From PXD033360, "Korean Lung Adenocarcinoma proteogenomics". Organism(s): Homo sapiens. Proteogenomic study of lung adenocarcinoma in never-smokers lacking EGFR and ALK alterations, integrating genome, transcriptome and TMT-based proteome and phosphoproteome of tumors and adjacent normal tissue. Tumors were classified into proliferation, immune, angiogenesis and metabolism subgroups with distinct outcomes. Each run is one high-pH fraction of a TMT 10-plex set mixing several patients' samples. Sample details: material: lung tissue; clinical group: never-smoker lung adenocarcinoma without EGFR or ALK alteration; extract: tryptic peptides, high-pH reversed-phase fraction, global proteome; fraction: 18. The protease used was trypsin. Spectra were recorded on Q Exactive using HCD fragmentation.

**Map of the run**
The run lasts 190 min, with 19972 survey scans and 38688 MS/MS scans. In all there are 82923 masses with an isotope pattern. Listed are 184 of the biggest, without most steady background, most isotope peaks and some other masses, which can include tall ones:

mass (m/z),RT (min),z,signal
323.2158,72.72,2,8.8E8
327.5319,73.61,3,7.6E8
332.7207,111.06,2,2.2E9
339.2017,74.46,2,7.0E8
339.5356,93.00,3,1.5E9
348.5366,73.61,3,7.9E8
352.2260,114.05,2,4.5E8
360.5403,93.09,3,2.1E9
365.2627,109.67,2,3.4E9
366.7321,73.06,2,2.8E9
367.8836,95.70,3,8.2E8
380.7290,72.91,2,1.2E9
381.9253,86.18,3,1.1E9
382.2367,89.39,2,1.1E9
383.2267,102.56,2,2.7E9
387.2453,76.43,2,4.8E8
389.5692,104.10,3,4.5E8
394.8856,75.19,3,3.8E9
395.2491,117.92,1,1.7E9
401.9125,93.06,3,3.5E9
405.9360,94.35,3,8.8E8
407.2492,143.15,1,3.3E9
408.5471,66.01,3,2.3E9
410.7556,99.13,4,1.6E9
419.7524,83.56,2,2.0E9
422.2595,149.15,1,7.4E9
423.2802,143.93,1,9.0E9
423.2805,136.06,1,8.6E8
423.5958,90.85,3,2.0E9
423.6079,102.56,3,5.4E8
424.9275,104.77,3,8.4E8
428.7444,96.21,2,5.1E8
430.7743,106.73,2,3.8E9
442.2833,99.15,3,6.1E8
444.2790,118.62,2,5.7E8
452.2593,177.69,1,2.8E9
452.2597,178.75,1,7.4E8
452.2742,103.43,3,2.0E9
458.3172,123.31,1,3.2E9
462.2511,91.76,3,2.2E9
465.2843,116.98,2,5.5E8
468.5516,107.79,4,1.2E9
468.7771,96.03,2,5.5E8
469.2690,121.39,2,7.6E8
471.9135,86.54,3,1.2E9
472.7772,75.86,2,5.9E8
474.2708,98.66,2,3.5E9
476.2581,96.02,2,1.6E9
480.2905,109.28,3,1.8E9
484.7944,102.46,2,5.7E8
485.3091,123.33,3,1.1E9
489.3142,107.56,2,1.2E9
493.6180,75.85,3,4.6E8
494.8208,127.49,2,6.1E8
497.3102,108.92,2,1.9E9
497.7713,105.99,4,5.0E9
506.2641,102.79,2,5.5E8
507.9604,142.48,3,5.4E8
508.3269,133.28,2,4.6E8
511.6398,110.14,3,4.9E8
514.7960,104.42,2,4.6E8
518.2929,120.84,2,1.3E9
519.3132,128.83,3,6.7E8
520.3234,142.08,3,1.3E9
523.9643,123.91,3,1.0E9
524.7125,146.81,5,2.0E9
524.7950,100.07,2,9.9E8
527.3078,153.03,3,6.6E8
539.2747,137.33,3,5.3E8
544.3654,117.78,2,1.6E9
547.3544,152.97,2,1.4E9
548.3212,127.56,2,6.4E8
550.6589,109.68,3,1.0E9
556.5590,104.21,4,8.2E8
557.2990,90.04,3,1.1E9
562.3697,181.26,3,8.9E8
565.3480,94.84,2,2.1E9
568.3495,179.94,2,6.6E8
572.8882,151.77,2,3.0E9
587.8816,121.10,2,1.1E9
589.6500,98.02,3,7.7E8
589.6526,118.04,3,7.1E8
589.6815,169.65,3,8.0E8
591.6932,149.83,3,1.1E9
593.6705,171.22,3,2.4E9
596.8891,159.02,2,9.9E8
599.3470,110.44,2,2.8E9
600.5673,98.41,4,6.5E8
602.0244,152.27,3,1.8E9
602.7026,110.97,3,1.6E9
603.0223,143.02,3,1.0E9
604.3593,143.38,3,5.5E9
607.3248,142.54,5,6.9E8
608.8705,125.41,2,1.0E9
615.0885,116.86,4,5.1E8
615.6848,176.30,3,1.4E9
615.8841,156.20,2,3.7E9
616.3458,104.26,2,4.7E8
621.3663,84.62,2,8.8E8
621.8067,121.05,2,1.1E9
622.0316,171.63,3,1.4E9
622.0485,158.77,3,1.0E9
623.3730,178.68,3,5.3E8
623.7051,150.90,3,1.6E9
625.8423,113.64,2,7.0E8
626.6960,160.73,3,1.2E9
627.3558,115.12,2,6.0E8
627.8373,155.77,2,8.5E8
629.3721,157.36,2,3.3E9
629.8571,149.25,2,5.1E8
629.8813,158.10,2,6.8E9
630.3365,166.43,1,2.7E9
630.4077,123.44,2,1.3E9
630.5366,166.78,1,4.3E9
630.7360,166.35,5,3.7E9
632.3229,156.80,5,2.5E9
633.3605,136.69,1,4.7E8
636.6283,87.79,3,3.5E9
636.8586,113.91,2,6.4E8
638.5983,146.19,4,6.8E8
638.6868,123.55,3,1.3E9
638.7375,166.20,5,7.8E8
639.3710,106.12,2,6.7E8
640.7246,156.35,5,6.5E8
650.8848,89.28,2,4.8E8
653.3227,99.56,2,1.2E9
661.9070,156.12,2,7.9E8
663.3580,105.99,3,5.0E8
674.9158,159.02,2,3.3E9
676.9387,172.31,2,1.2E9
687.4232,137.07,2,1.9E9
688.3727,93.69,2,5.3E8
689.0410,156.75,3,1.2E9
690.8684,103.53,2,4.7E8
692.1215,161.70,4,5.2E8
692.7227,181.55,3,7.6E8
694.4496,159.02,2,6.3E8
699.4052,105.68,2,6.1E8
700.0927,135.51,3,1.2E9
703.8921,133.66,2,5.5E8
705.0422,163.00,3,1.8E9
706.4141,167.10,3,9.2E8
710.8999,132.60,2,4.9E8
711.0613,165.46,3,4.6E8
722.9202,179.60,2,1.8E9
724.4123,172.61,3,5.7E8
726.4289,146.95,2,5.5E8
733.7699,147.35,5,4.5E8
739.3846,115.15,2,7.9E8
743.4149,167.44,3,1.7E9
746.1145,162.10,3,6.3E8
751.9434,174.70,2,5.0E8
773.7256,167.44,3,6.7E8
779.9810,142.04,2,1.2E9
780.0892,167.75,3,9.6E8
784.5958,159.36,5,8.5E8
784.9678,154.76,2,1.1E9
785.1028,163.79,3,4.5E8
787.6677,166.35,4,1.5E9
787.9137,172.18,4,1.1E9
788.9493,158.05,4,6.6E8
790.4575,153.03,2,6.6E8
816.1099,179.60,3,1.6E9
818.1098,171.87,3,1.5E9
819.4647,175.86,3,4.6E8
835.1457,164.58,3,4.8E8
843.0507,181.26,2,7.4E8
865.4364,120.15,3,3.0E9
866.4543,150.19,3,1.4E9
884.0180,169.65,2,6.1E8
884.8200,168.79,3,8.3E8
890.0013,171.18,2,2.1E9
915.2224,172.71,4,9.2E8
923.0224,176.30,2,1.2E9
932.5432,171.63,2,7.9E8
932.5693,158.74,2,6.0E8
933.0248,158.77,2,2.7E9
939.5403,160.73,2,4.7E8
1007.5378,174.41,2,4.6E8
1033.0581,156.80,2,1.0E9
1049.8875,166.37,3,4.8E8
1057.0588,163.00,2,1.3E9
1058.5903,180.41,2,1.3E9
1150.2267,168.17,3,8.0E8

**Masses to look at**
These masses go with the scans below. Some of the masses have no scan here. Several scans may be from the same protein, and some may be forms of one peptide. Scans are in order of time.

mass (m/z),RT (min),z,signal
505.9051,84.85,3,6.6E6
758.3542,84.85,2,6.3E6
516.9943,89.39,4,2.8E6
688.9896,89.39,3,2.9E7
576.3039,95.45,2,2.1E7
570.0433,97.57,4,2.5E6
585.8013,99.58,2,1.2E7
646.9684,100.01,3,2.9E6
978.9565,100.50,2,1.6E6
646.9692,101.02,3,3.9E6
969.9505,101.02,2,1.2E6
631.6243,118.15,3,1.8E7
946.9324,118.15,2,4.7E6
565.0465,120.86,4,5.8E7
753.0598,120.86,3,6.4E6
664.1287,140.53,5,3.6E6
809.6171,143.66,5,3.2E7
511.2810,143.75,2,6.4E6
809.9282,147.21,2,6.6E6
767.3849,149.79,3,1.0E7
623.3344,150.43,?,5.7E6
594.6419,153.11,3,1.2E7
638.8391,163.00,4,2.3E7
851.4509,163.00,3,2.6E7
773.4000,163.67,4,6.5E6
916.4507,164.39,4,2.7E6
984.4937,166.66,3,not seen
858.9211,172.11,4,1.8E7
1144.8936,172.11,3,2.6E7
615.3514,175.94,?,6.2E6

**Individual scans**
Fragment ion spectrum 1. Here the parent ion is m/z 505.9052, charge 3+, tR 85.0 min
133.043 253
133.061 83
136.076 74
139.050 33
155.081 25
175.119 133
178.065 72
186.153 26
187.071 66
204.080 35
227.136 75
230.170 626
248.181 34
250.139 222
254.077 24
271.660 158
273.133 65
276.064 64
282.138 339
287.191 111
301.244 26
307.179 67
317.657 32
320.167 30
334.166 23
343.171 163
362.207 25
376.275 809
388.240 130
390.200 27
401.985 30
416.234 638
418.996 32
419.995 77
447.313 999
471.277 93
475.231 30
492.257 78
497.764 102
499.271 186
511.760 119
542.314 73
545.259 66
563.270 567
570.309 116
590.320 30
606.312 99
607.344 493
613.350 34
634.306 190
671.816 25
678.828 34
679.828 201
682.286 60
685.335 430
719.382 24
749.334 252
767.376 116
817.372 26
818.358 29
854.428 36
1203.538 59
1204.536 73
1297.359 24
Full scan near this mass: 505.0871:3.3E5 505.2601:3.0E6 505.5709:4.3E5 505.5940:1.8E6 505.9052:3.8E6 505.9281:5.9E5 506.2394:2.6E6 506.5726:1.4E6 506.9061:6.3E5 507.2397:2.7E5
Plausible peptides:
* [+229.1629]-GEM[+15.9949]ADC[+57.0215]C[+57.0215]AK[+229.1629] - 99%
Protein: Albumin (ALB, P02768)
Fragment ions: 133.043 (imm(C(cam))) | 187.071 (int(AD)) | 230.170 (cleaved tag) | 276.064 (int(DC[+57.0215])) | 287.191 (b1) | 376.275 (y1) | 388.240 (a2) | 416.234 (b2) | 447.313 (y2) | 499.271 (b3-CH4SO) | 545.259 (b3-H2O) | 563.270 (b3) | 570.309 (b4-CH4SO) | 590.320 (y3-NH3) | 606.312 (a4) | 607.344 (y3) | 634.306 (b4) | 685.335 (b5-CH4SO) | 749.334 (b5) | 767.376 (y4)

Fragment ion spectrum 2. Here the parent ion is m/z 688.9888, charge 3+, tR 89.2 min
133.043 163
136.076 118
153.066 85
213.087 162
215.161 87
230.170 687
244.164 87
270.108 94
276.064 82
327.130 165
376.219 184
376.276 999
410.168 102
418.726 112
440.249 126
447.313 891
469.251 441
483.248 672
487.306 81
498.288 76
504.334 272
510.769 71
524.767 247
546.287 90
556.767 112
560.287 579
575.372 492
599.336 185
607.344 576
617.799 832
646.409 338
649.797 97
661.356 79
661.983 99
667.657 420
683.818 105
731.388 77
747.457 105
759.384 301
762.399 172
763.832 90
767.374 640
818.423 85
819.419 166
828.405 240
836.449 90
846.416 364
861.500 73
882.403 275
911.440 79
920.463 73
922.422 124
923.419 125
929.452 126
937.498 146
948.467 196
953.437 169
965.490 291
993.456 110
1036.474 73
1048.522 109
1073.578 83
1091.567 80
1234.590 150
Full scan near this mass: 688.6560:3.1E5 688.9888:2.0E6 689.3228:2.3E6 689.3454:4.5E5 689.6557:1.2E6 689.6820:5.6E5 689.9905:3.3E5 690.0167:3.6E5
Compared with scan 1, the neutral mass is about 549.25 Da heavier. The peaks in common include scan 1's y1, y2, y3 and y4. Moved by the same mass: scan 1's b1 to 836.449 (b5 here), b2 to 965.490 (b6 here).
Plausible peptides:
* [+229.1629]-RETYGEM[+15.9949]ADC[+57.0215]C[+57.0215]AK[+229.1629] - 99%
Protein: Albumin (ALB, P02768)
Fragment ions: 133.043 (imm(C(cam))) | 136.076 (imm(Y)) | 230.170 (cleaved tag) | 276.064 (int(DC[+57.0215])) | 376.276 (y1) | 418.726 (b5^2) | 447.313 (y2) | 483.248 (b6^2) | 498.288 (b2-NH3) | 556.767 (b7^2) | 599.336 (b3-NH3) | 607.344 (y3) | 649.797 (b9^2) | 667.657 (prec-CH4SO^3) | 762.399 (b4-NH3) | 767.374 (y4) | 819.419 (b5-NH3) | 836.449 (b5) | 882.403 (y5) | 937.498 (a6) | 948.467 (b6-NH3) | 953.437 (y6) | 965.490 (b6) | 1036.474 (y7-CH4SO) | 1048.522 (b7-CH4SO) | 1234.590 (b9-CH4SO)

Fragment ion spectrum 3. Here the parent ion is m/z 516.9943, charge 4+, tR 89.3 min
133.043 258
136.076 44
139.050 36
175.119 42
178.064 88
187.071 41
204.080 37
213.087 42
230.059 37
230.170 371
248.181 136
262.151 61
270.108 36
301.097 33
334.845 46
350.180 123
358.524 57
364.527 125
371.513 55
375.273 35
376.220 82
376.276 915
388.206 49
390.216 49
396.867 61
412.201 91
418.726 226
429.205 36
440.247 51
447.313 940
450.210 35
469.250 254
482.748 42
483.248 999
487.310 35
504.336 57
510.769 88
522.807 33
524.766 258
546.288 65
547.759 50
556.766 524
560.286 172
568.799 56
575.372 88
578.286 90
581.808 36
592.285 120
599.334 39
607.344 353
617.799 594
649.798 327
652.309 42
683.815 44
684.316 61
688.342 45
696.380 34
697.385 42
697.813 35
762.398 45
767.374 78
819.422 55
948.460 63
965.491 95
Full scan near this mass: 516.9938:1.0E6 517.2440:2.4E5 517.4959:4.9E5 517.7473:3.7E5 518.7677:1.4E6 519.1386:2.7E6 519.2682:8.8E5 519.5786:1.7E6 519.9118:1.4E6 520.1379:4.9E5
The same neutral mass as scan 2, at another charge and at about the same time. Recurring here: scan 2's b6, b6^2, b7^2, b9^2, y1, y2, y3 and y4.
Plausible peptides:
* [+229.1629]-RETYGEM[+15.9949]ADC[+57.0215]C[+57.0215]AK[+229.1629] - 99%
Protein: Albumin (ALB, P02768)
Fragment ions: 133.043 (imm(C(cam))) | 136.076 (imm(Y)) | 187.071 (int(GE)) | 230.170 (cleaved tag) | 376.276 (y1) | 390.216 (b4^2) | 418.726 (b5^2) | 447.313 (y2) | 483.248 (b6^2) | 547.759 (b7-H2O^2) | 556.766 (b7^2) | 592.285 (b8^2) | 599.334 (b3-NH3) | 607.344 (y3) | 649.798 (b9^2) | 762.398 (b4-NH3) | 767.374 (y4) | 819.422 (b5-NH3) | 948.460 (b6-NH3) | 965.491 (b6)

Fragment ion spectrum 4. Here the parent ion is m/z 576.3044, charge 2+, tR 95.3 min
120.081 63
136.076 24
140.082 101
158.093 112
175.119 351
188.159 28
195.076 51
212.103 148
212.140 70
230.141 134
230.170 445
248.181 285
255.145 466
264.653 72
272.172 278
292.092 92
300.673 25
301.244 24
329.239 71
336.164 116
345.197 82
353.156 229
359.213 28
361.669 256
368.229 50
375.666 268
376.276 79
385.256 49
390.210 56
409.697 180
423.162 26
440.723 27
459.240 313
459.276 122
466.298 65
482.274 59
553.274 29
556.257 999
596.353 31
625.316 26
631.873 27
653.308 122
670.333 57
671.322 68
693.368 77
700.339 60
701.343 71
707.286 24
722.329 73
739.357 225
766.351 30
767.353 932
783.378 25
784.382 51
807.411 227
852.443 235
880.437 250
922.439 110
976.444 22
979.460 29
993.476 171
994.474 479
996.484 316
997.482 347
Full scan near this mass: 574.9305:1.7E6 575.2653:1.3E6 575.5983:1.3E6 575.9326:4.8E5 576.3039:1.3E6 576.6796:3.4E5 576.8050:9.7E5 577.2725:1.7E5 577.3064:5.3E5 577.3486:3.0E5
Plausible peptides:
* [+229.1629]-DD[-18.0106]NPNLPR - 90%
Protein: Albumin (ALB, P02768)
Fragment ions: 158.093 (y1-NH3) | 175.119 (y1) | 212.103 (int(NP)) | 230.170 (cleaved tag) | 255.145 (y2-NH3) | 272.172 (y2) | 345.197 (b1) | 368.229 (y3-NH3) | 385.256 (y3) | 423.162 (int(D[-18.0106]NPN)) | 482.274 (y4-NH3) | 556.257 (b3) | 596.353 (y5) | 625.316 (a4) | 653.308 (b4) | 693.368 (y6-NH3) | 739.357 (a5) | 767.353 (b5) | 807.411 (y7) | 852.443 (a6) | 880.437 (b6)

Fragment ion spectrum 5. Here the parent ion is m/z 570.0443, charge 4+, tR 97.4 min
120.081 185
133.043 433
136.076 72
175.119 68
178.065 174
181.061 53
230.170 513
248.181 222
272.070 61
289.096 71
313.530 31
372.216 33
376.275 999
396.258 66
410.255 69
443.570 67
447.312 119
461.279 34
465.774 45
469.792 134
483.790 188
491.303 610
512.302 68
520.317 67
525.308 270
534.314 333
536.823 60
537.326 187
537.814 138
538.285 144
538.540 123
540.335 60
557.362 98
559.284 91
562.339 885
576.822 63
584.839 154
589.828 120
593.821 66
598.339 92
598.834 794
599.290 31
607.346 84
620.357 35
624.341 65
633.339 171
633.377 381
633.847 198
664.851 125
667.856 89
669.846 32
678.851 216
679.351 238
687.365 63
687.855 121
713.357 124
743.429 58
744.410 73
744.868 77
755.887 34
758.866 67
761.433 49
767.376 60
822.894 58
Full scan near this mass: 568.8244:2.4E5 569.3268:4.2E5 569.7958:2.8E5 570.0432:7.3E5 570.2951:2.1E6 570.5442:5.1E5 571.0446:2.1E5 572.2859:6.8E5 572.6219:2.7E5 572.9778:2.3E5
Plausible peptides:
* RYK[+229.1629]AAFTEC[+57.0215]C[+57.0215]QAADK[+229.1629] - 99%
Protein: Albumin (ALB, P02768)
Fragment ions: 120.081 (imm(F)) | 133.043 (imm(C(cam))) | 136.076 (imm(Y)) | 230.170 (cleaved tag) | 289.096 (int(C[+57.0215]Q)) | 372.216 (y5-H2O^2) | 376.275 (y1) | 410.255 (b5^2) | 483.790 (b6^2) | 491.303 (y2) | 525.308 (b7-H2O^2) | 534.314 (b7^2) | 562.339 (y3) | 589.828 (b8-H2O^2) | 598.834 (b8^2) | 633.377 (y4) | 669.846 (b9-H2O^2) | 678.851 (b9^2) | 679.351 (b9^2+i) | 743.429 (y5-H2O) | 744.410 (y5-NH3) | 758.866 (b10^2) | 761.433 (y5) | 822.894 (b11^2)

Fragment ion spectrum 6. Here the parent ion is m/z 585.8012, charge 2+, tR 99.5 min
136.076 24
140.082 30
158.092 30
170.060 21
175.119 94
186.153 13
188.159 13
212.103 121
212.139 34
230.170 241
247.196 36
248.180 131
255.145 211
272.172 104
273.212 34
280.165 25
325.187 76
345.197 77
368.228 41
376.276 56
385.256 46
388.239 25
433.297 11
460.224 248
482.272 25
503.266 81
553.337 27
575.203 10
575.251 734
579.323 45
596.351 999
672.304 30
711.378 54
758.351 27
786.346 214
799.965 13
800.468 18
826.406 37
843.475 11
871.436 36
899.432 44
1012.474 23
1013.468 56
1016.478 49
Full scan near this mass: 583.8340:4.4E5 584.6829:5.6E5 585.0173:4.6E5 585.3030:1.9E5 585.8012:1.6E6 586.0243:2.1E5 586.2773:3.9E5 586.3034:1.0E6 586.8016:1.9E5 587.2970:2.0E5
Against scan 4, this peptide measures about 18.99 Da heavier. The peaks in common include that scan's b1, y1, y2, y3 and y5. Moved by the same mass: that scan's b3 to 575.251, b4 to 672.304, b5 to 786.346, b6 to 899.432, y7 to 826.406.
Plausible peptides:
* [+229.1629]-DDN[+0.9840]PNLPR - 99%
Protein: Albumin (ALB, P02768)
Fragment ions: 158.092 (y1-NH3) | 175.119 (y1) | 212.103 (int(PN)) | 230.170 (cleaved tag) | 255.145 (y2-NH3) | 272.172 (y2) | 325.187 (int(PNL)) | 345.197 (b1) | 368.228 (y3-NH3) | 385.256 (y3) | 460.224 (b2) | 482.272 (y4-NH3) | 575.251 (b3) | 579.323 (y5-NH3) | 596.351 (y5) | 672.304 (b4) | 711.378 (y6) | 758.351 (a5) | 786.346 (b5) | 826.406 (y7) | 871.436 (a6) | 899.432 (b6)

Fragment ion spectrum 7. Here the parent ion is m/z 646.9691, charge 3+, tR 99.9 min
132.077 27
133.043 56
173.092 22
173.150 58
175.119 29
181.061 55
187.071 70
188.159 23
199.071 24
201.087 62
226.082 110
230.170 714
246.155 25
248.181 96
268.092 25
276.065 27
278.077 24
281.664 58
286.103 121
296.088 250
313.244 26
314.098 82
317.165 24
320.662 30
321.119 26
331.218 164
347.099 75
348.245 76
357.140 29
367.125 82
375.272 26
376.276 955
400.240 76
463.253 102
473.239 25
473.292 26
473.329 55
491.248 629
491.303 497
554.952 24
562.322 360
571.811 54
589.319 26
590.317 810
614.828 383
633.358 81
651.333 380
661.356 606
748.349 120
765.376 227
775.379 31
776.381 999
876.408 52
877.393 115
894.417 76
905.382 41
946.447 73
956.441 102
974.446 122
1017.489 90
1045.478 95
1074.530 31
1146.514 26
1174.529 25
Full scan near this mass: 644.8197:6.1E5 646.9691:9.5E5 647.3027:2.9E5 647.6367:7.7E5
Plausible peptides:
* [+229.1629]-TC[+57.0215]VADES[-18.0106]AENC[+57.0215]DK[+229.1629] - 50%
* [+229.1629]-TC[+57.0215]VADE[-18.0106]SAENC[+57.0215]DK[+229.1629] - 40%
Positional isomers that this scan does not fully resolve.
Protein: Albumin (ALB, P02768)
Fragment ions under the best match: 133.043 (imm(C(cam))) | 173.092 (int(AE-CO)) | 181.061 (int(ES[-18.0106]-H2O)) | 187.071 (int(AD)) | 199.071 (int(ES[-18.0106])) | 201.087 (int(AE)) | 230.170 (cleaved tag) | 246.155 (y2^2) | 276.065 (int(C[+57.0215]D)) | 296.088 (int(DES[-18.0106]-H2O)) | 314.098 (int(DES[-18.0106])) | 317.165 (y3-H2O^2) | 331.218 (b1) | 376.276 (y1) | 463.253 (a2) | 473.239 (b2-H2O) | 473.292 (y2-H2O) | 491.248 (b2) | 491.303 (y2) | 562.322 (a3) | 590.317 (b3) | 633.358 (a4) | 651.333 (y3) | 661.356 (b4) | 748.349 (y4-NH3) | 765.376 (y4) | 776.381 (b5) | 876.408 (y5-H2O) | 877.393 (y5-NH3) | 894.417 (y5) | 946.447 (a7) | 956.441 (b7-H2O) | 974.446 (b7) | 1017.489 (a8) | 1045.478 (b8) | 1174.529 (b9)

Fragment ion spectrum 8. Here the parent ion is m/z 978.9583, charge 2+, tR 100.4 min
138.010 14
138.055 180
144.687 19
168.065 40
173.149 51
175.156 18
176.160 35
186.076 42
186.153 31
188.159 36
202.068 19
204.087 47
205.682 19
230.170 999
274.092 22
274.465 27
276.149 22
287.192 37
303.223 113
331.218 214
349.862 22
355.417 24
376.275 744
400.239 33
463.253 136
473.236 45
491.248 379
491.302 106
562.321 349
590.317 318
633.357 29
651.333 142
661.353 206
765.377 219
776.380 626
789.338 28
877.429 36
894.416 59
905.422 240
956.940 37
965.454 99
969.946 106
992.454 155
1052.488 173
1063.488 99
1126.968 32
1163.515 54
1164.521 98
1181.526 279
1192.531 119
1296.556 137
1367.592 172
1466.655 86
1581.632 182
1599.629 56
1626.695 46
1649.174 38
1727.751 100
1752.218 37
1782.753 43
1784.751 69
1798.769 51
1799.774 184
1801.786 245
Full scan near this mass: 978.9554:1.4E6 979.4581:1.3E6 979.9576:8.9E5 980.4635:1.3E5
Plausible peptides:
* [+229.1629]-TC[+57.0215]VADESAENC[+57.0215]DK[+229.1629] - 99%
Protein: Albumin (ALB, P02768)
Fragment ions: 230.170 (cleaved tag) | 303.223 (a1) | 331.218 (b1) | 376.275 (y1) | 463.253 (a2) | 473.236 (b2-H2O) | 491.248 (b2) | 491.302 (y2) | 562.321 (a3) | 590.317 (b3) | 633.357 (a4) | 651.333 (y3) | 661.353 (b4) | 765.377 (y4) | 776.380 (b5) | 877.429 (a6) | 894.416 (y5) | 905.422 (b6) | 965.454 (y6) | 969.946 (prec-H2O^2) | 992.454 (b7) | 1052.488 (y7) | 1063.488 (b8) | 1163.515 (y8-H2O) | 1181.526 (y8) | 1192.531 (b9) | 1296.556 (y9) | 1367.592 (y10) | 1466.655 (y11) | 1581.632 (b12) | 1626.695 (y12)

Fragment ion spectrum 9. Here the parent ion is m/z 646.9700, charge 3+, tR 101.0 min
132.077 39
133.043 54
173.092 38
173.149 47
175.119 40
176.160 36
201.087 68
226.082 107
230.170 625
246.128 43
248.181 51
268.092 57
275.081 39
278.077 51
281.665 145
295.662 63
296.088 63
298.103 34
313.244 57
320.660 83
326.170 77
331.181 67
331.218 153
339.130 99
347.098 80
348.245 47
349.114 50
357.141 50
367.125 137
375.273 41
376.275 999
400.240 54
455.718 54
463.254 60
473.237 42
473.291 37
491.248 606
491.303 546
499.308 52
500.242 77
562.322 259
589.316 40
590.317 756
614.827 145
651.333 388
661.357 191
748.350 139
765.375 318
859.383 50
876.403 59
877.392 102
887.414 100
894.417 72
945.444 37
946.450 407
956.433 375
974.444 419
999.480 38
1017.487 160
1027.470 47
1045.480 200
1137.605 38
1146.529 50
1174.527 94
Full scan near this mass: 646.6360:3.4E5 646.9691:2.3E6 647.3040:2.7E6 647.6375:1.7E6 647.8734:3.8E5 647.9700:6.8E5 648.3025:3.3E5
Plausible peptides:
* [+229.1629]-TC[+57.0215]VAD[-18.0106]ESAENC[+57.0215]DK[+229.1629] - 50%
* [+229.1629]-TC[+57.0215]VADE[-18.0106]SAENC[+57.0215]DK[+229.1629] - 35%
* [+229.1629]-TC[+57.0215]VADES[-18.0106]AENC[+57.0215]DK[+229.1629] - 5%
Positional isomers that this scan does not fully resolve.
Protein: Albumin (ALB, P02768)
Fragment ions under the best match: 133.043 (imm(C(cam))) | 173.092 (int(AE-CO)) | 201.087 (int(AE)) | 230.170 (cleaved tag) | 275.081 (int(NC[+57.0215])) | 298.103 (int(AD[-18.0106]E)) | 326.170 (y3^2) | 331.218 (b1) | 376.275 (y1) | 463.254 (a2) | 473.237 (b2-H2O) | 473.291 (y2-H2O) | 491.248 (b2) | 491.303 (y2) | 562.322 (a3) | 590.317 (b3) | 651.333 (y3) | 661.357 (b4) | 748.350 (y4-NH3) | 765.375 (y4) | 876.403 (y5-H2O) | 877.392 (y5-NH3) | 887.414 (b6) | 894.417 (y5) | 946.450 (a7) | 956.433 (b7-H2O) | 974.444 (b7) | 1017.487 (a8) | 1027.470 (b8-H2O) | 1045.480 (b8) | 1146.529 (a9) | 1174.527 (b9)

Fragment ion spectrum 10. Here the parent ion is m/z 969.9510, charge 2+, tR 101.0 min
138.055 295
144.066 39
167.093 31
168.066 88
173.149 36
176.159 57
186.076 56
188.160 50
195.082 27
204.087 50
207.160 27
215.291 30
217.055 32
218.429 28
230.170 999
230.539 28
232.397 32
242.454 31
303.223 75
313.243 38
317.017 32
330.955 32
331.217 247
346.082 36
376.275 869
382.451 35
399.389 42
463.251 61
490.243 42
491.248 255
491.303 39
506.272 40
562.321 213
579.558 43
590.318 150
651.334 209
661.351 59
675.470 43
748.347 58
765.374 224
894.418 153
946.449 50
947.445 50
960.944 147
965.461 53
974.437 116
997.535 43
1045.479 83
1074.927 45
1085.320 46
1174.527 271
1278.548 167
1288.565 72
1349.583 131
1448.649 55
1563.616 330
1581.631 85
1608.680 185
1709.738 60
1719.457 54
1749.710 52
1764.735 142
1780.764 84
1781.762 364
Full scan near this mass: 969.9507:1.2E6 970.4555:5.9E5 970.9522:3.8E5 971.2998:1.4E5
Plausible peptides:
* [+229.1629]-TC[+57.0215]VAD[-18.0106]ESAENC[+57.0215]DK[+229.1629] - 35%
* [+229.1629]-TC[+57.0215]VADE[-18.0106]SAENC[+57.0215]DK[+229.1629] - 25%
* [+229.1629]-TC[+57.0215]VADES[-18.0106]AENC[+57.0215]DK[+229.1629] - 25%
Positional isomers that this scan does not fully resolve.
Protein: Albumin (ALB, P02768)
Fragment ions under the best match: 230.170 (cleaved tag) | 303.223 (a1) | 331.217 (b1) | 376.275 (y1) | 463.251 (a2) | 491.248 (b2) | 491.303 (y2) | 562.321 (a3) | 590.318 (b3) | 651.334 (y3) | 661.351 (b4) | 748.347 (y4-NH3) | 765.374 (y4) | 894.418 (y5) | 946.449 (a7) | 947.445 (y6-H2O) | 960.944 (prec-H2O^2) | 965.461 (y6) | 974.437 (b7) | 1045.479 (b8) | 1174.527 (b9) | 1278.548 (y9) | 1288.565 (b10) | 1349.583 (y10) | 1448.649 (y11) | 1563.616 (b12) | 1608.680 (y12)

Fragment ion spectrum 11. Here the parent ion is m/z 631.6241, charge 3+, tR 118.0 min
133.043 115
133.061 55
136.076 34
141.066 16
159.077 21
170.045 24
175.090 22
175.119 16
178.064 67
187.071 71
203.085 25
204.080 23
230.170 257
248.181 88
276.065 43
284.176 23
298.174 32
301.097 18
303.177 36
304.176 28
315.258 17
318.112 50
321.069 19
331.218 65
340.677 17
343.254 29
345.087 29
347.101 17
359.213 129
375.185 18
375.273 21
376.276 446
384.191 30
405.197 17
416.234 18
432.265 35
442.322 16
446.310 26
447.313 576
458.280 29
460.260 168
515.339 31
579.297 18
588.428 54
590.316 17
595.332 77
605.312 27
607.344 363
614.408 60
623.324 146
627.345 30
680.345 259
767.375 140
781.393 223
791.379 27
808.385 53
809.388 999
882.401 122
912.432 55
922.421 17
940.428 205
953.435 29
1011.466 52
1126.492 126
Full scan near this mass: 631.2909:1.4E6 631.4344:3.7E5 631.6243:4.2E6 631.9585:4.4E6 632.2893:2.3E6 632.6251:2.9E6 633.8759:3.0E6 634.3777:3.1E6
Compared with scan 2, the neutral mass is about 172.09 Da lighter. The peaks in common include scan 2's y1, y2, y3, y4, y5 and y6.
Plausible peptides:
* [+229.1629]-ETYGEMADC[+57.0215]C[+57.0215]AK[+229.1629] - 99%
Protein: Albumin (ALB, P02768)
Fragment ions: 133.043 (imm(C(cam))) | 136.076 (imm(Y)) | 159.077 (int(GE-CO)) | 175.090 (int(MA-CO)) | 187.071 (int(GE)) | 203.085 (int(MA)) | 230.170 (cleaved tag) | 276.065 (int(DC[+57.0215])) | 304.176 (y3^2) | 318.112 (int(GEM)) | 321.069 (int(C[+57.0215]C[+57.0215])) | 331.218 (a1) | 347.101 (int(ADC[+57.0215])) | 359.213 (b1) | 376.276 (y1) | 384.191 (y4^2) | 432.265 (a2) | 447.313 (y2) | 460.260 (b2) | 590.316 (y3-NH3) | 595.332 (a3) | 605.312 (b3-H2O) | 607.344 (y3) | 623.324 (b3) | 680.345 (b4) | 767.375 (y4) | 781.393 (a5) | 791.379 (b5-H2O) | 809.388 (b5) | 882.401 (y5) | 912.432 (a6) | 922.421 (b6-H2O) | 940.428 (b6) | 953.435 (y6) | 1011.466 (b7) | 1126.492 (b8)

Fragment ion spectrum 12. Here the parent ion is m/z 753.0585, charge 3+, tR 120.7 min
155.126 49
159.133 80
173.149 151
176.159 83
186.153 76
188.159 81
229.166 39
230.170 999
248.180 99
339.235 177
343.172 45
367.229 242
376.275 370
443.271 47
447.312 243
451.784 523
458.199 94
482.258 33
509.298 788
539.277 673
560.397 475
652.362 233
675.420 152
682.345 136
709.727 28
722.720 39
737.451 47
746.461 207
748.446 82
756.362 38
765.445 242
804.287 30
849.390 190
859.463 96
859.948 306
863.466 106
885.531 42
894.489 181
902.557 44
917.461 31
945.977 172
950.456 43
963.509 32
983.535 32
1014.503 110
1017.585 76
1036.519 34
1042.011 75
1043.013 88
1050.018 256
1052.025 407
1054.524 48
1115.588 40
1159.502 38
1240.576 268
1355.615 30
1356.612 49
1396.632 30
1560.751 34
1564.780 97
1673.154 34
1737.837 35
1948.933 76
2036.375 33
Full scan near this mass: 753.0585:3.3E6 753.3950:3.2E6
Plausible peptides:
* [+229.1629]-HGDLLEC[+57.0215]ADDRADLAK[+229.1629] - 99%
Protein: Albumin (ALB, P02768)
Fragment ions: 230.170 (cleaved tag) | 339.235 (a1) | 343.172 (int(DRA)) | 367.229 (b1) | 376.275 (y1) | 443.271 (y6-NH3^2) | 447.312 (y2) | 451.784 (y6^2) | 458.199 (int(ADDR)) | 509.298 (y7^2) | 539.277 (b3) | 560.397 (y3) | 652.362 (b4) | 675.420 (y4) | 682.345 (y10^2) | 737.451 (a5) | 746.461 (y5) | 756.362 (b11^2) | 765.445 (b5) | 849.390 (b13^2) | 859.948 (y13^2) | 885.531 (y6-NH3) | 894.489 (b6) | 902.557 (y6) | 917.461 (y14^2) | 945.977 (y15^2) | 1017.585 (y7) | 1054.524 (b7) | 1115.588 (y8-NH3) | 1240.576 (b9) | 1355.615 (b10) | 1356.612 (b10+i)

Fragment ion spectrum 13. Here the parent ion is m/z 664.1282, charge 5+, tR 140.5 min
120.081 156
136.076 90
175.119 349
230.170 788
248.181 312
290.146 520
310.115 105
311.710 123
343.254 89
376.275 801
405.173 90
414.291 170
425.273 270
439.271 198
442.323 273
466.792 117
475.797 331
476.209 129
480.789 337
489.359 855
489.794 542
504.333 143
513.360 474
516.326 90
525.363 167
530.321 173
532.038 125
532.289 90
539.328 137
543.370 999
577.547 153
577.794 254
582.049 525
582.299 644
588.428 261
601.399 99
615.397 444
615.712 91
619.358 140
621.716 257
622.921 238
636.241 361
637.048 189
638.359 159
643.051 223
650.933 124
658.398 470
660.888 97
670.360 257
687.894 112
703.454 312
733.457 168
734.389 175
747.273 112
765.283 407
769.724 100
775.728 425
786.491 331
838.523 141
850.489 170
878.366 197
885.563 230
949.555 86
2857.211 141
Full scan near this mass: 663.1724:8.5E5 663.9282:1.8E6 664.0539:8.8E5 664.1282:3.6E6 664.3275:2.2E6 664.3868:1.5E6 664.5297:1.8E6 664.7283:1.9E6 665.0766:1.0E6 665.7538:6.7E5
Plausible peptides:
* [+229.1629]-LVTDLTK[+229.1629]VHTEC[+57.0215]C[+57.0215]HGDLLEC[+57.0215]ADDR as its M+1 isotope - 99%
Protein: Albumin (ALB, P02768)
Fragment ions: 175.119 (y1) | 230.170 (cleaved tag) | 290.146 (y2) | 310.115 (int(HGD)) | 343.254 (b1) | 405.173 (y3) | 442.323 (b2) | 476.209 (y4) | 525.363 (b3-H2O) | 543.370 (b3) | 615.397 (b7^2) | 636.241 (y5) | 658.398 (b4) | 733.457 (b9^2) | 747.273 (y6-H2O) | 765.283 (y6) | 775.728 (b16^3) | 878.366 (y7)

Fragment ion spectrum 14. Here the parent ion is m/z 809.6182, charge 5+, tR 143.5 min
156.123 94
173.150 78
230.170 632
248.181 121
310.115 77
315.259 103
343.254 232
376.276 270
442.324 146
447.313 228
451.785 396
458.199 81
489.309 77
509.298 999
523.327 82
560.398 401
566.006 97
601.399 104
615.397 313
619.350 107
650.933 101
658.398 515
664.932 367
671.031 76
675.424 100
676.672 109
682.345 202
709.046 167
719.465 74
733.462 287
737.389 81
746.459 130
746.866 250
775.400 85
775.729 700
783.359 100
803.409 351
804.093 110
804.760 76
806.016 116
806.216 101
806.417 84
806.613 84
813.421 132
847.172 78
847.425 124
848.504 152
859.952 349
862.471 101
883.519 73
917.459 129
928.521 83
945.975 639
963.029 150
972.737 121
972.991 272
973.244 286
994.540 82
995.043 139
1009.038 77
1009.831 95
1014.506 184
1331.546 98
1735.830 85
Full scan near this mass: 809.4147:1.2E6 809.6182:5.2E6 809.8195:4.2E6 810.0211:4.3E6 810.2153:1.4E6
Plausible peptides:
* [+229.1629]-LVTDLTK[+229.1629]VHTEC[+57.0215]C[+57.0215]HGDLLEC[+57.0215]ADDRADLAK[+229.1629] as its M+1 isotope - 99%
Protein: Albumin (ALB, P02768)
Fragment ions: 230.170 (cleaved tag) | 310.115 (int(HGD)) | 315.259 (a1) | 343.254 (b1) | 376.276 (y1) | 442.324 (b2) | 447.313 (y2) | 451.785 (y6^2) | 458.199 (int(ADDR)) | 489.309 (b9^3) | 509.298 (y7^2) | 560.398 (y3) | 566.006 (b11^3) | 615.397 (b7^2) | 619.350 (b12^3) | 658.398 (b4) | 664.932 (b8^2) | 675.424 (y4) | 676.672 (y16^3) | 682.345 (y10^2) | 733.462 (b9^2) | 737.389 (b15^3) | 746.459 (y5) | 746.866 (y11^2) | 775.729 (b16^3) | 783.359 (y18^3) | 803.409 (y12^2) | 806.016 (prec-NH3^5) | 806.216 (prec-NH3^5+i) | 806.417 (prec-NH3^5+2i) | 806.613 (prec-NH3^5+3i) | 813.421 (b17^3) | 848.504 (b11^2) | 859.952 (y13^2) | 917.459 (y14^2) | 928.521 (b12^2) | 945.975 (y15^2) | 1014.506 (y16^2)

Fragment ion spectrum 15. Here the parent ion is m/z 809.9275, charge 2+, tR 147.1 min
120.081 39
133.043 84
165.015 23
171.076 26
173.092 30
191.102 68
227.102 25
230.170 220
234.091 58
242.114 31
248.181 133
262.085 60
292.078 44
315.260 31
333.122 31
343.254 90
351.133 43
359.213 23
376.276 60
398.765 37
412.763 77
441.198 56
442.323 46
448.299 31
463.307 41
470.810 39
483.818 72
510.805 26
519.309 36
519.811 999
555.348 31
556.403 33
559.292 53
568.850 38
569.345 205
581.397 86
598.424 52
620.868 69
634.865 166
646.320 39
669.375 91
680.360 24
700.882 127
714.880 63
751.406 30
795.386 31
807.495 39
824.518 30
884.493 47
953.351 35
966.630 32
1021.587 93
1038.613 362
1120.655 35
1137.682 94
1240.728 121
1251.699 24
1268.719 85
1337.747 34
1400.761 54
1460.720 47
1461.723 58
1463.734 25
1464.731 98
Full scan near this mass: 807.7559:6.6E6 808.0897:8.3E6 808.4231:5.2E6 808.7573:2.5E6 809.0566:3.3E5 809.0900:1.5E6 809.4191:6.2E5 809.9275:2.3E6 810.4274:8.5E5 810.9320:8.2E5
Plausible peptides:
* [+229.1629]-LVRPEVDVMC[+57.0215]TA - 99%
Protein: Albumin (ALB, P02768)
Fragment ions: 133.043 (imm(C(cam))) | 173.092 (y2-H2O) | 191.102 (y2) | 227.102 (int(PE)) | 230.170 (cleaved tag) | 234.091 (int(C[+57.0215]T-CO)) | 262.085 (int(C[+57.0215]T)) | 292.078 (int(MC[+57.0215])) | 315.260 (a1) | 333.122 (y3-H2O) | 343.254 (b1) | 351.133 (y3) | 441.198 (int(PEVD)) | 442.323 (b2) | 510.805 (b7-H2O^2) | 519.811 (b7^2) | 569.345 (b8^2) | 581.397 (b3-NH3) | 598.424 (b3) | 634.865 (b9^2) | 714.880 (b10^2) | 807.495 (b5-NH3) | 824.518 (b5) | 1021.587 (b7-NH3) | 1038.613 (b7) | 1120.655 (b8-NH3) | 1137.682 (b8) | 1240.728 (a9) | 1251.699 (b9-NH3) | 1268.719 (b9)

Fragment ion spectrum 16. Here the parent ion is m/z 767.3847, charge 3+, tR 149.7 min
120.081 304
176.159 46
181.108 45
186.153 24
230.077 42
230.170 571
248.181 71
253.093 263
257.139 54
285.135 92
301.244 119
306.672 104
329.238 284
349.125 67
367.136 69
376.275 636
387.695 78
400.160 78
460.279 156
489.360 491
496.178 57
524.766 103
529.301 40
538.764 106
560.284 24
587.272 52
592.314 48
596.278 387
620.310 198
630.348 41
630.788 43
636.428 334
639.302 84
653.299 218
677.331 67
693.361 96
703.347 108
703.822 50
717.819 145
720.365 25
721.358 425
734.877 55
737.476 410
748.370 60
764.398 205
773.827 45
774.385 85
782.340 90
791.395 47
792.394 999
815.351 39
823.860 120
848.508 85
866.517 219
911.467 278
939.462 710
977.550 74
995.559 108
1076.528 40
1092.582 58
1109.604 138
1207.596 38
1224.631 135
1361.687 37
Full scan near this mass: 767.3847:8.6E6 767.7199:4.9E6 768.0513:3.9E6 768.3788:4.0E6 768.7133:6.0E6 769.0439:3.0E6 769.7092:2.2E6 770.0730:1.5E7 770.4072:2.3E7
Plausible peptides:
* [+229.1629]-VMC[+57.0215]TAFHDNEETFLK[+229.1629] - 99%
Protein: Albumin (ALB, P02768)
Fragment ions: 120.081 (imm(F)) | 230.077 (int(DN)) | 230.170 (cleaved tag) | 253.093 (int(HD)) | 257.139 (int(FH-CO)) | 285.135 (int(FH)) | 301.244 (a1) | 329.238 (b1) | 367.136 (int(HDN)) | 376.275 (y1) | 400.160 (int(FHD)) | 460.279 (b2) | 489.360 (y2) | 496.178 (int(HDNE)) | 538.764 (b7^2) | 587.272 (b8-H2O^2) | 592.314 (a3) | 596.278 (b8^2) | 620.310 (b3) | 636.428 (y3) | 653.299 (b9^2) | 693.361 (a4) | 703.347 (b4-H2O) | 717.819 (b10^2) | 721.358 (b4) | 737.476 (y4) | 764.398 (a5) | 773.827 (b11-NH3^2) | 774.385 (b5-H2O) | 782.340 (b11^2) | 792.394 (b5) | 823.860 (b12-H2O^2) | 848.508 (y5-H2O) | 866.517 (y5) | 911.467 (a6) | 939.462 (b6) | 977.550 (y6-H2O) | 995.559 (y6) | 1076.528 (b7) | 1092.582 (y7-NH3) | 1109.604 (y7) | 1207.596 (y8-NH3) | 1224.631 (y8) | 1361.687 (y9)

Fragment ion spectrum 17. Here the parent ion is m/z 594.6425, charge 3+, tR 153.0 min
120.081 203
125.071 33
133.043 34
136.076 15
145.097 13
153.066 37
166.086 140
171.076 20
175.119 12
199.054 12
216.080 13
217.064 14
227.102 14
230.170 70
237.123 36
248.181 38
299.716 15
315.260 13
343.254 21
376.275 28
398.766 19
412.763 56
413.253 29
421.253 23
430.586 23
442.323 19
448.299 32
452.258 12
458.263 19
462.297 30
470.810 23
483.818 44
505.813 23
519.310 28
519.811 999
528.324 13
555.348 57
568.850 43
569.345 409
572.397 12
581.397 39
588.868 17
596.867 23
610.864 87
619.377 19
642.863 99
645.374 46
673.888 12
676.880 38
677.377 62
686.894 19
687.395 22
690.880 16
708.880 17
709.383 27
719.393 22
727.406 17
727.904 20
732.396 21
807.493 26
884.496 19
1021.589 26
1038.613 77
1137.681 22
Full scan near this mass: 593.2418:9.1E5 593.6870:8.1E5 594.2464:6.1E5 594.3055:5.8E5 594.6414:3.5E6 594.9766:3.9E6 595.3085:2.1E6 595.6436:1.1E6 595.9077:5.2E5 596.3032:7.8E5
Relative to scan 15, this peptide measures about 163.07 Da heavier. The peaks in common include that scan's b1, b2, b7, b7^2, b8 and b8^2.
Plausible peptides:
* [+229.1629]-LVRPEVDVM[+15.9949]C[+57.0215]TAF - 99%
Protein: Albumin (ALB, P02768)
Fragment ions: 120.081 (imm(F)) | 133.043 (imm(C(cam))) | 166.086 (y1) | 227.102 (int(PE)) | 230.170 (cleaved tag) | 237.123 (y2) | 299.716 (b3^2) | 315.260 (a1) | 343.254 (b1) | 412.763 (b5^2) | 442.323 (b2) | 462.297 (b6^2) | 519.811 (b7^2) | 569.345 (b8^2) | 581.397 (b3-NH3) | 642.863 (b9^2) | 807.493 (b5-NH3) | 1021.589 (b7-NH3) | 1038.613 (b7) | 1137.681 (b8)

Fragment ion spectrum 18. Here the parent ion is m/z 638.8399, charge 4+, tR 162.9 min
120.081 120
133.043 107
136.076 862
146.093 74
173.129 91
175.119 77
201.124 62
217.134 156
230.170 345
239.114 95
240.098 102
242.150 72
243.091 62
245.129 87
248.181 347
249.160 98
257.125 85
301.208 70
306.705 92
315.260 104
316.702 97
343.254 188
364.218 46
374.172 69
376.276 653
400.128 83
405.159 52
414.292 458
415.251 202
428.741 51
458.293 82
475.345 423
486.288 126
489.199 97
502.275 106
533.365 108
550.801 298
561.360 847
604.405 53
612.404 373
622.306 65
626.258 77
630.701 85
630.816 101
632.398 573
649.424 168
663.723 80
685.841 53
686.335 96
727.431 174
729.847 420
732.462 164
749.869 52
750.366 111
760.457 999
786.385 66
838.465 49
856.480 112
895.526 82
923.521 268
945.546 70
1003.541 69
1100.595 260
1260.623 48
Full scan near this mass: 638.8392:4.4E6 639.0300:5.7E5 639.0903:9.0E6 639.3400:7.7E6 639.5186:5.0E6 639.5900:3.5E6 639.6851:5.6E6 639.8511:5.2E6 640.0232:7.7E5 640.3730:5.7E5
Plausible peptides:
* [+229.1629]-IAFAQYLQQC[+57.0215]PFEDHVK[+229.1629] - 99%
Protein: Albumin (ALB, P02768)
Fragment ions: 120.081 (imm(F)) | 133.043 (imm(C(cam))) | 136.076 (imm(Y)) | 217.134 (int(PF-CO)) | 230.170 (cleaved tag) | 242.150 (int(LQ)) | 245.129 (int(PF)) | 257.125 (int(QQ)) | 306.705 (y3^2) | 315.260 (a1) | 343.254 (b1) | 364.218 (y4^2) | 374.172 (int(PFE)) | 376.276 (y1) | 405.159 (int(C[+57.0215]PF)) | 414.292 (b2) | 428.741 (y5^2) | 475.345 (y2) | 489.199 (int(PFED)) | 502.275 (y6^2) | 533.365 (a3) | 550.801 (y7^2) | 561.360 (b3) | 604.405 (a4) | 612.404 (y3) | 622.306 (y8-NH3^2) | 626.258 (int(PFEDH)) | 630.816 (y8^2) | 632.398 (b4) | 685.841 (y9-H2O^2) | 686.335 (y9-NH3^2) | 727.431 (y4) | 732.462 (a5) | 749.869 (y10-H2O^2) | 750.366 (y10-NH3^2) | 760.457 (b5) | 838.465 (y5-H2O) | 856.480 (y5) | 895.526 (a6) | 923.521 (b6) | 1003.541 (y6) | 1100.595 (y7) | 1260.623 (y8)

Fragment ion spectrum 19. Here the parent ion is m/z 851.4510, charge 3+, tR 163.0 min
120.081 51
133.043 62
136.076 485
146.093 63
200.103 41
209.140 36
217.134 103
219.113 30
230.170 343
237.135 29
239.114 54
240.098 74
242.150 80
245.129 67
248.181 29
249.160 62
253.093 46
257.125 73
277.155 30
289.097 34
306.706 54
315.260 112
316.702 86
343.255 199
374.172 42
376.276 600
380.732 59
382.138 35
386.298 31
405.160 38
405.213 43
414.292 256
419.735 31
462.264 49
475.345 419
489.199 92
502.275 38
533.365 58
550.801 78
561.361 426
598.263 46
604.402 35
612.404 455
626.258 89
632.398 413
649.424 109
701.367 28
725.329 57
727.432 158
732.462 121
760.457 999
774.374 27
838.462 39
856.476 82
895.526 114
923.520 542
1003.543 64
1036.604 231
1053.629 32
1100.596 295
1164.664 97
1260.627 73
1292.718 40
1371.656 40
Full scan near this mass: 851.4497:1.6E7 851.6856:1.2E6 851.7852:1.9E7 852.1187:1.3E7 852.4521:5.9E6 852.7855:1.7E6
Same neutral mass as scan 18, in a different charge state and at about the same time. Recurring here: that scan's y3^2, y4, y5, y6, y6^2, y7, y7^2 and y8.
Plausible peptides:
* [+229.1629]-IAFAQYLQQC[+57.0215]PFEDHVK[+229.1629] - 99%
Protein: Albumin (ALB, P02768)
Fragment ions: 120.081 (imm(F)) | 133.043 (imm(C(cam))) | 136.076 (imm(Y)) | 200.103 (int(AQ)) | 209.140 (int(HV-CO)) | 217.134 (int(PF-CO)) | 219.113 (int(AF)) | 230.170 (cleaved tag) | 237.135 (int(HV)) | 242.150 (int(LQ)) | 245.129 (int(PF)) | 249.160 (int(YL-CO)) | 253.093 (int(DH)) | 257.125 (int(QQ)) | 277.155 (int(YL)) | 289.097 (int(QC[+57.0215])) | 306.706 (y3^2) | 315.260 (a1) | 343.255 (b1) | 374.172 (int(PFE)) | 376.276 (y1) | 382.138 (int(EDH)) | 386.298 (a2) | 405.160 (int(C[+57.0215]PF)) | 405.213 (int(QYL)) | 414.292 (b2) | 419.735 (y5-H2O^2) | 475.345 (y2) | 489.199 (int(PFED)) | 502.275 (y6^2) | 533.365 (a3) | 550.801 (y7^2) | 561.361 (b3) | 604.402 (a4) | 612.404 (y3) | 626.258 (int(PFEDH)) | 632.398 (b4) | 725.329 (int(PFEDHV)) | 727.432 (y4) | 732.462 (a5) | 760.457 (b5) | 838.462 (y5-H2O) | 856.476 (y5) | 895.526 (a6) | 923.520 (b6) | 1003.543 (y6) | 1036.604 (b7) | 1100.596 (y7) | 1164.664 (b8) | 1260.627 (y8) | 1292.718 (b9) | 1371.656 (y9-NH3)

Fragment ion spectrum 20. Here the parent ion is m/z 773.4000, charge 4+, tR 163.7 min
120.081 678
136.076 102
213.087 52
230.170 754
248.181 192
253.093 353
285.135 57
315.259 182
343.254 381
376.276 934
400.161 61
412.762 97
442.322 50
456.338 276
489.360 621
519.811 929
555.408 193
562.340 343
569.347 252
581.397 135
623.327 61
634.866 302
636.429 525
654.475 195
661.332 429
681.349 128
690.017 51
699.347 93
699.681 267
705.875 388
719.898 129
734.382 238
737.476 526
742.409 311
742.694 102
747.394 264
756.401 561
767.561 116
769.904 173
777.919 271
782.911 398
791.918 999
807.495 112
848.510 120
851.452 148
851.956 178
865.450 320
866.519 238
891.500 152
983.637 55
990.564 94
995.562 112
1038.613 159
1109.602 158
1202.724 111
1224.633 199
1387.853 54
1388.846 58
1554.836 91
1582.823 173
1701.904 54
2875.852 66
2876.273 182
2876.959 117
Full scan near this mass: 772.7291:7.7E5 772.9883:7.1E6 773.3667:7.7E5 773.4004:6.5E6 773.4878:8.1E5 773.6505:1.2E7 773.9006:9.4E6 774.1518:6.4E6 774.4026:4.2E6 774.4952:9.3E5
Relative to scan 16, the neutral mass is about 790.44 Da heavier. The peaks in common include scan 16's y1, y2, y3, y4, y5, y6, y7 and y8. Moved by the same mass: scan 16's b5 to 1582.823 (b12 here).
Plausible peptides:
* [+229.1629]-LVRPEVDVMC[+57.0215]T[-18.0106]AFHDNEETFLK[+229.1629] - 90%
Protein: Albumin (ALB, P02768)
Fragment ions: 120.081 (imm(F)) | 230.170 (cleaved tag) | 253.093 (int(HD)) | 285.135 (int(FH)) | 315.259 (a1) | 343.254 (b1) | 376.276 (y1) | 400.161 (int(FHD)) | 412.762 (b5^2) | 442.322 (b2) | 489.360 (y2) | 519.811 (b7^2) | 569.347 (b8^2) | 581.397 (b3-NH3) | 634.866 (b9^2) | 636.429 (y3) | 661.332 (b15^3) | 681.349 (y9^2) | 699.347 (b16^3) | 705.875 (b10-H2O^2) | 737.476 (y4) | 747.394 (b11-H2O^2) | 756.401 (b11^2) | 782.911 (b12-H2O^2) | 791.918 (b12^2) | 807.495 (b5-NH3) | 848.510 (y5-H2O) | 865.450 (b13^2) | 866.519 (y5) | 995.562 (y6) | 1038.613 (b7) | 1109.602 (y7) | 1224.633 (y8) | 1554.836 (a12) | 1582.823 (b12)

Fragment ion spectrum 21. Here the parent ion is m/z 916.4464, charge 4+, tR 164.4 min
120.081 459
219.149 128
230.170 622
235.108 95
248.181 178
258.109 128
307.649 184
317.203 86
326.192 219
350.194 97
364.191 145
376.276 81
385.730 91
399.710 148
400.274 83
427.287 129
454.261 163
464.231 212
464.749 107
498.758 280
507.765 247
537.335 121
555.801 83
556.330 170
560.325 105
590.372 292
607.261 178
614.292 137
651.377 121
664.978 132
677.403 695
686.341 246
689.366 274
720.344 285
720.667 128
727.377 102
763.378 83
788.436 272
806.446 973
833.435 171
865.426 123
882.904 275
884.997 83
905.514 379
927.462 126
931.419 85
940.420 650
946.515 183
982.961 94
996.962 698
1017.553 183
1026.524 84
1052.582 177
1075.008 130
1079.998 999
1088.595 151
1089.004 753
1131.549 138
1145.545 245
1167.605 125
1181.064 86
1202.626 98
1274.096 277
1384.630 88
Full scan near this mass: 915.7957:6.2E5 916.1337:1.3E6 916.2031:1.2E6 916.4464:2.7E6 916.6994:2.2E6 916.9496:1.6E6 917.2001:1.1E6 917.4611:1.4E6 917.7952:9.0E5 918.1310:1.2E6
Plausible peptides:
* [+229.1629]-SHC[+57.0215]IAEVENDEM[+15.9949]PADLPSLAADFVESK[+229.1629]DV - 75%
* [+229.1629]-SHC[+57.0215]IAEVENDEMP[+15.9949]ADLPSLAADFVESK[+229.1629]DV - 10%
* [+229.1629]-SHC[+57.0215]IAEVENDEMPADLP[+15.9949]SLAADFVESK[+229.1629]DV - 10%
Positional isomers that this scan does not fully resolve.
Protein: Albumin (ALB, P02768)
Fragment ions under the best match: 120.081 (imm(F)) | 230.170 (cleaved tag) | 258.109 (int(AAD)) | 307.649 (b3^2) | 317.203 (b1) | 364.191 (b4^2) | 399.710 (b5^2) | 454.261 (b2) | 464.231 (b6^2) | 560.325 (int(SK[+229.1629]D)) | 590.372 (y3) | 614.292 (b3) | 677.403 (y4) | 689.366 (int(ESK[+229.1629]D)) | 727.377 (b4) | 788.436 (y5-H2O) | 806.446 (y5) | 905.514 (y6) | 927.462 (b6) | 1026.524 (b7) | 1052.582 (y7) | 1131.549 (y19-NH3^2) | 1167.605 (y8) | 1384.630 (b10)

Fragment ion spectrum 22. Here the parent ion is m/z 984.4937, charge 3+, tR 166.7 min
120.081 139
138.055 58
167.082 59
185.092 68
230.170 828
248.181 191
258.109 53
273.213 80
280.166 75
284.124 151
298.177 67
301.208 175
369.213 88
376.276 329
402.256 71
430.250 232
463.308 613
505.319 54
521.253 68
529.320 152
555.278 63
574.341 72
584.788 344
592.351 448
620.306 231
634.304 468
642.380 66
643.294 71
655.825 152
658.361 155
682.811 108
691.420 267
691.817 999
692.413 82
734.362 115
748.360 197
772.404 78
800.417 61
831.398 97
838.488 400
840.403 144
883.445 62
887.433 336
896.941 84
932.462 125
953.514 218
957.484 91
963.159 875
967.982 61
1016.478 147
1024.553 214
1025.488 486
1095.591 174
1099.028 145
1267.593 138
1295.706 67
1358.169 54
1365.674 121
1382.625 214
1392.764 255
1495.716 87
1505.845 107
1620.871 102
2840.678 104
Plausible peptides:
* [+229.1629]-AEVENDEM[+15.9949]PADLPSLAADFVESK[+229.1629] - 90%
* [+229.1629]-AEVENDEMP[+15.9949]ADLPSLAADFVESK[+229.1629] - 10%
Positional isomers that this scan does not fully resolve.
Protein: Albumin (ALB, P02768)
Fragment ions under the best match: 120.081 (imm(F)) | 230.170 (cleaved tag) | 258.109 (int(AAD)) | 273.213 (a1) | 280.166 (int(LPS-H2O)) | 284.124 (int(PAD)) | 298.177 (int(LPS)) | 301.208 (b1) | 369.213 (int(PSLA)) | 376.276 (y1) | 402.256 (a2) | 430.250 (b2) | 463.308 (y2) | 529.320 (b3) | 555.278 (int(PSLAAD)) | 574.341 (y3-H2O) | 592.351 (y3) | 658.361 (b4) | 691.420 (y4) | 772.404 (b5) | 838.488 (y5) | 887.433 (b6) | 953.514 (y6) | 963.159 (prec-CH4SO^3) | 1016.478 (b7) | 1024.553 (y7) | 1095.591 (y8) | 1295.706 (y10) | 1382.625 (b11-CH4SO) | 1392.764 (y11) | 1495.716 (b12-CH4SO) | 1505.845 (y12) | 1620.871 (y13)

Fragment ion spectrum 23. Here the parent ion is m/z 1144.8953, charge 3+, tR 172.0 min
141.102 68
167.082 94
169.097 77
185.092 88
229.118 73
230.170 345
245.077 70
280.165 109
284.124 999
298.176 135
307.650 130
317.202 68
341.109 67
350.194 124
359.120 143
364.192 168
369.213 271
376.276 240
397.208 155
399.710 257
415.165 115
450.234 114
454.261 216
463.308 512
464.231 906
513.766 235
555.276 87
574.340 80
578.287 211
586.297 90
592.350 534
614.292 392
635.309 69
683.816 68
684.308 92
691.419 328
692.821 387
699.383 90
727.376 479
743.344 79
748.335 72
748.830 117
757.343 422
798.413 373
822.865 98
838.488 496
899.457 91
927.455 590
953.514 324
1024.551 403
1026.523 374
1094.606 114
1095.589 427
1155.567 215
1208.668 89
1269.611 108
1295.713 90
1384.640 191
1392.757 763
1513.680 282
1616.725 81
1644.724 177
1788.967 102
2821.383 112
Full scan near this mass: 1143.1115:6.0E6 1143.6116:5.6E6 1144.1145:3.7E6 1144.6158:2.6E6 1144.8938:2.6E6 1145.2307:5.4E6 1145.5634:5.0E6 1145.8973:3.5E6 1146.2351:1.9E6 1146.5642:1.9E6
Compared with scan 22, this peptide measures about 481.20 Da heavier. Recurring here: scan 22's y3, y4, y5, y6, y7, y8, y10 and y11.
Plausible peptides:
* [+229.1629]-SHC[+57.0215]IAEVENDEMPADLPSLAADFVESK[+229.1629] - 99%
Protein: Albumin (ALB, P02768)
Fragment ions: 141.102 (int(PA-CO)) | 167.082 (int(PS-H2O)) | 169.097 (int(PA)) | 185.092 (int(PS)) | 229.118 (int(EV)) | 230.170 (cleaved tag) | 245.077 (int(DE)) | 280.165 (int(LPS-H2O)) | 284.124 (int(PAD)) | 298.176 (int(LPS)) | 307.650 (b3^2) | 317.202 (b1) | 341.109 (int(END-H2O)) | 359.120 (int(END)) | 364.192 (b4^2) | 369.213 (int(PSLA)) | 376.276 (y1) | 397.208 (int(PADL)) | 399.710 (b5^2) | 415.165 (int(MPAD)) | 454.261 (b2) | 463.308 (y2) | 464.231 (b6^2) | 513.766 (b7^2) | 555.276 (int(PSLAAD)) | 574.340 (y3-H2O) | 578.287 (b8^2) | 586.297 (a3) | 592.350 (y3) | 614.292 (b3) | 635.309 (b9^2) | 683.816 (b10-H2O^2) | 684.308 (b10-NH3^2) | 691.419 (y4) | 692.821 (b10^2) | 699.383 (a4) | 727.376 (b4) | 748.335 (b11-H2O^2) | 748.830 (b11-NH3^2) | 757.343 (b11^2) | 798.413 (b5) | 822.865 (b12^2) | 838.488 (y5) | 899.457 (a6) | 927.455 (b6) | 953.514 (y6) | 1024.551 (y7) | 1026.523 (b7) | 1095.589 (y8) | 1155.567 (b8) | 1208.668 (y9) | 1269.611 (b9) | 1295.713 (y10) | 1384.640 (b10) | 1392.757 (y11) | 1513.680 (b11) | 1616.725 (a12) | 1644.724 (b12) | 1788.967 (y15)

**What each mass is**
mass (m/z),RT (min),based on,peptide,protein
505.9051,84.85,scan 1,[+229.1629]-GEM[+15.9949]ADC[+57.0215]C[+57.0215]AK[+229.1629],ALB
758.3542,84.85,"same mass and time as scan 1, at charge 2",[+229.1629]-GEM[+15.9949]ADC[+57.0215]C[+57.0215]AK[+229.1629],ALB
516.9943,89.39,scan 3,[+229.1629]-RETYGEM[+15.9949]ADC[+57.0215]C[+57.0215]AK[+229.1629],ALB
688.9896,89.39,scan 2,[+229.1629]-RETYGEM[+15.9949]ADC[+57.0215]C[+57.0215]AK[+229.1629],ALB
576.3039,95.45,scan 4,[+229.1629]-DD[-18.0106]NPNLPR,ALB
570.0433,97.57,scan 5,RYK[+229.1629]AAFTEC[+57.0215]C[+57.0215]QAADK[+229.1629],ALB
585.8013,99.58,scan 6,[+229.1629]-DDN[+0.9840]PNLPR,ALB
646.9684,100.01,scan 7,[+229.1629]-TC[+57.0215]VADES[-18.0106]AENC[+57.0215]DK[+229.1629] (site uncertain),ALB
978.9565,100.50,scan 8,[+229.1629]-TC[+57.0215]VADESAENC[+57.0215]DK[+229.1629],ALB
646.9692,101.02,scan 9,[+229.1629]-TC[+57.0215]VAD[-18.0106]ESAENC[+57.0215]DK[+229.1629] (site uncertain),ALB
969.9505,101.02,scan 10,[+229.1629]-TC[+57.0215]VAD[-18.0106]ESAENC[+57.0215]DK[+229.1629] (site uncertain),ALB
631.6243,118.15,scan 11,[+229.1629]-ETYGEMADC[+57.0215]C[+57.0215]AK[+229.1629],ALB
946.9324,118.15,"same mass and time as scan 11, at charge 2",[+229.1629]-ETYGEMADC[+57.0215]C[+57.0215]AK[+229.1629],ALB
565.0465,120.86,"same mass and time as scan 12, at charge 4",[+229.1629]-HGDLLEC[+57.0215]ADDRADLAK[+229.1629],ALB
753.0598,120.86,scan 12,[+229.1629]-HGDLLEC[+57.0215]ADDRADLAK[+229.1629],ALB
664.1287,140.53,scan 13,[+229.1629]-LVTDLTK[+229.1629]VHTEC[+57.0215]C[+57.0215]HGDLLEC[+57.0215]ADDR as its M+1 isotope,ALB
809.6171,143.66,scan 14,[+229.1629]-LVTDLTK[+229.1629]VHTEC[+57.0215]C[+57.0215]HGDLLEC[+57.0215]ADDRADLAK[+229.1629] as its M+1 isotope,ALB
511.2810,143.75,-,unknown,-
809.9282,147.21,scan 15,[+229.1629]-LVRPEVDVMC[+57.0215]TA,ALB
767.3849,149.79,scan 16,[+229.1629]-VMC[+57.0215]TAFHDNEETFLK[+229.1629],ALB
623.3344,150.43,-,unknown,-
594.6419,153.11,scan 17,[+229.1629]-LVRPEVDVM[+15.9949]C[+57.0215]TAF,ALB
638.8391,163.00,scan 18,[+229.1629]-IAFAQYLQQC[+57.0215]PFEDHVK[+229.1629],ALB
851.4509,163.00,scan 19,[+229.1629]-IAFAQYLQQC[+57.0215]PFEDHVK[+229.1629],ALB
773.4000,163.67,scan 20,[+229.1629]-LVRPEVDVMC[+57.0215]T[-18.0106]AFHDNEETFLK[+229.1629],ALB
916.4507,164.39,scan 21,[+229.1629]-SHC[+57.0215]IAEVENDEM[+15.9949]PADLPSLAADFVESK[+229.1629]DV (site uncertain),ALB
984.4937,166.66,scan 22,[+229.1629]-AEVENDEM[+15.9949]PADLPSLAADFVESK[+229.1629] (site uncertain),ALB
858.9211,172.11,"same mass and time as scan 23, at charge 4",[+229.1629]-SHC[+57.0215]IAEVENDEMPADLPSLAADFVESK[+229.1629],ALB
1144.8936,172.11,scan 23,[+229.1629]-SHC[+57.0215]IAEVENDEMPADLPSLAADFVESK[+229.1629],ALB
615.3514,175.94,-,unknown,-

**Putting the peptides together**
- Scans 1, 2, 3, 4, 5, 6, 7, 8, 9, 10, 11, 12, 13, 14, 15, 16, 17, 18, 19, 20, 21, 22 and 23: 17 peptides of Albumin (ALB, P02768). These scans cover residues 49-65, 76-88, 105-117, 131-160, 184-198, 258-286 and 311-339 of its 609 residues.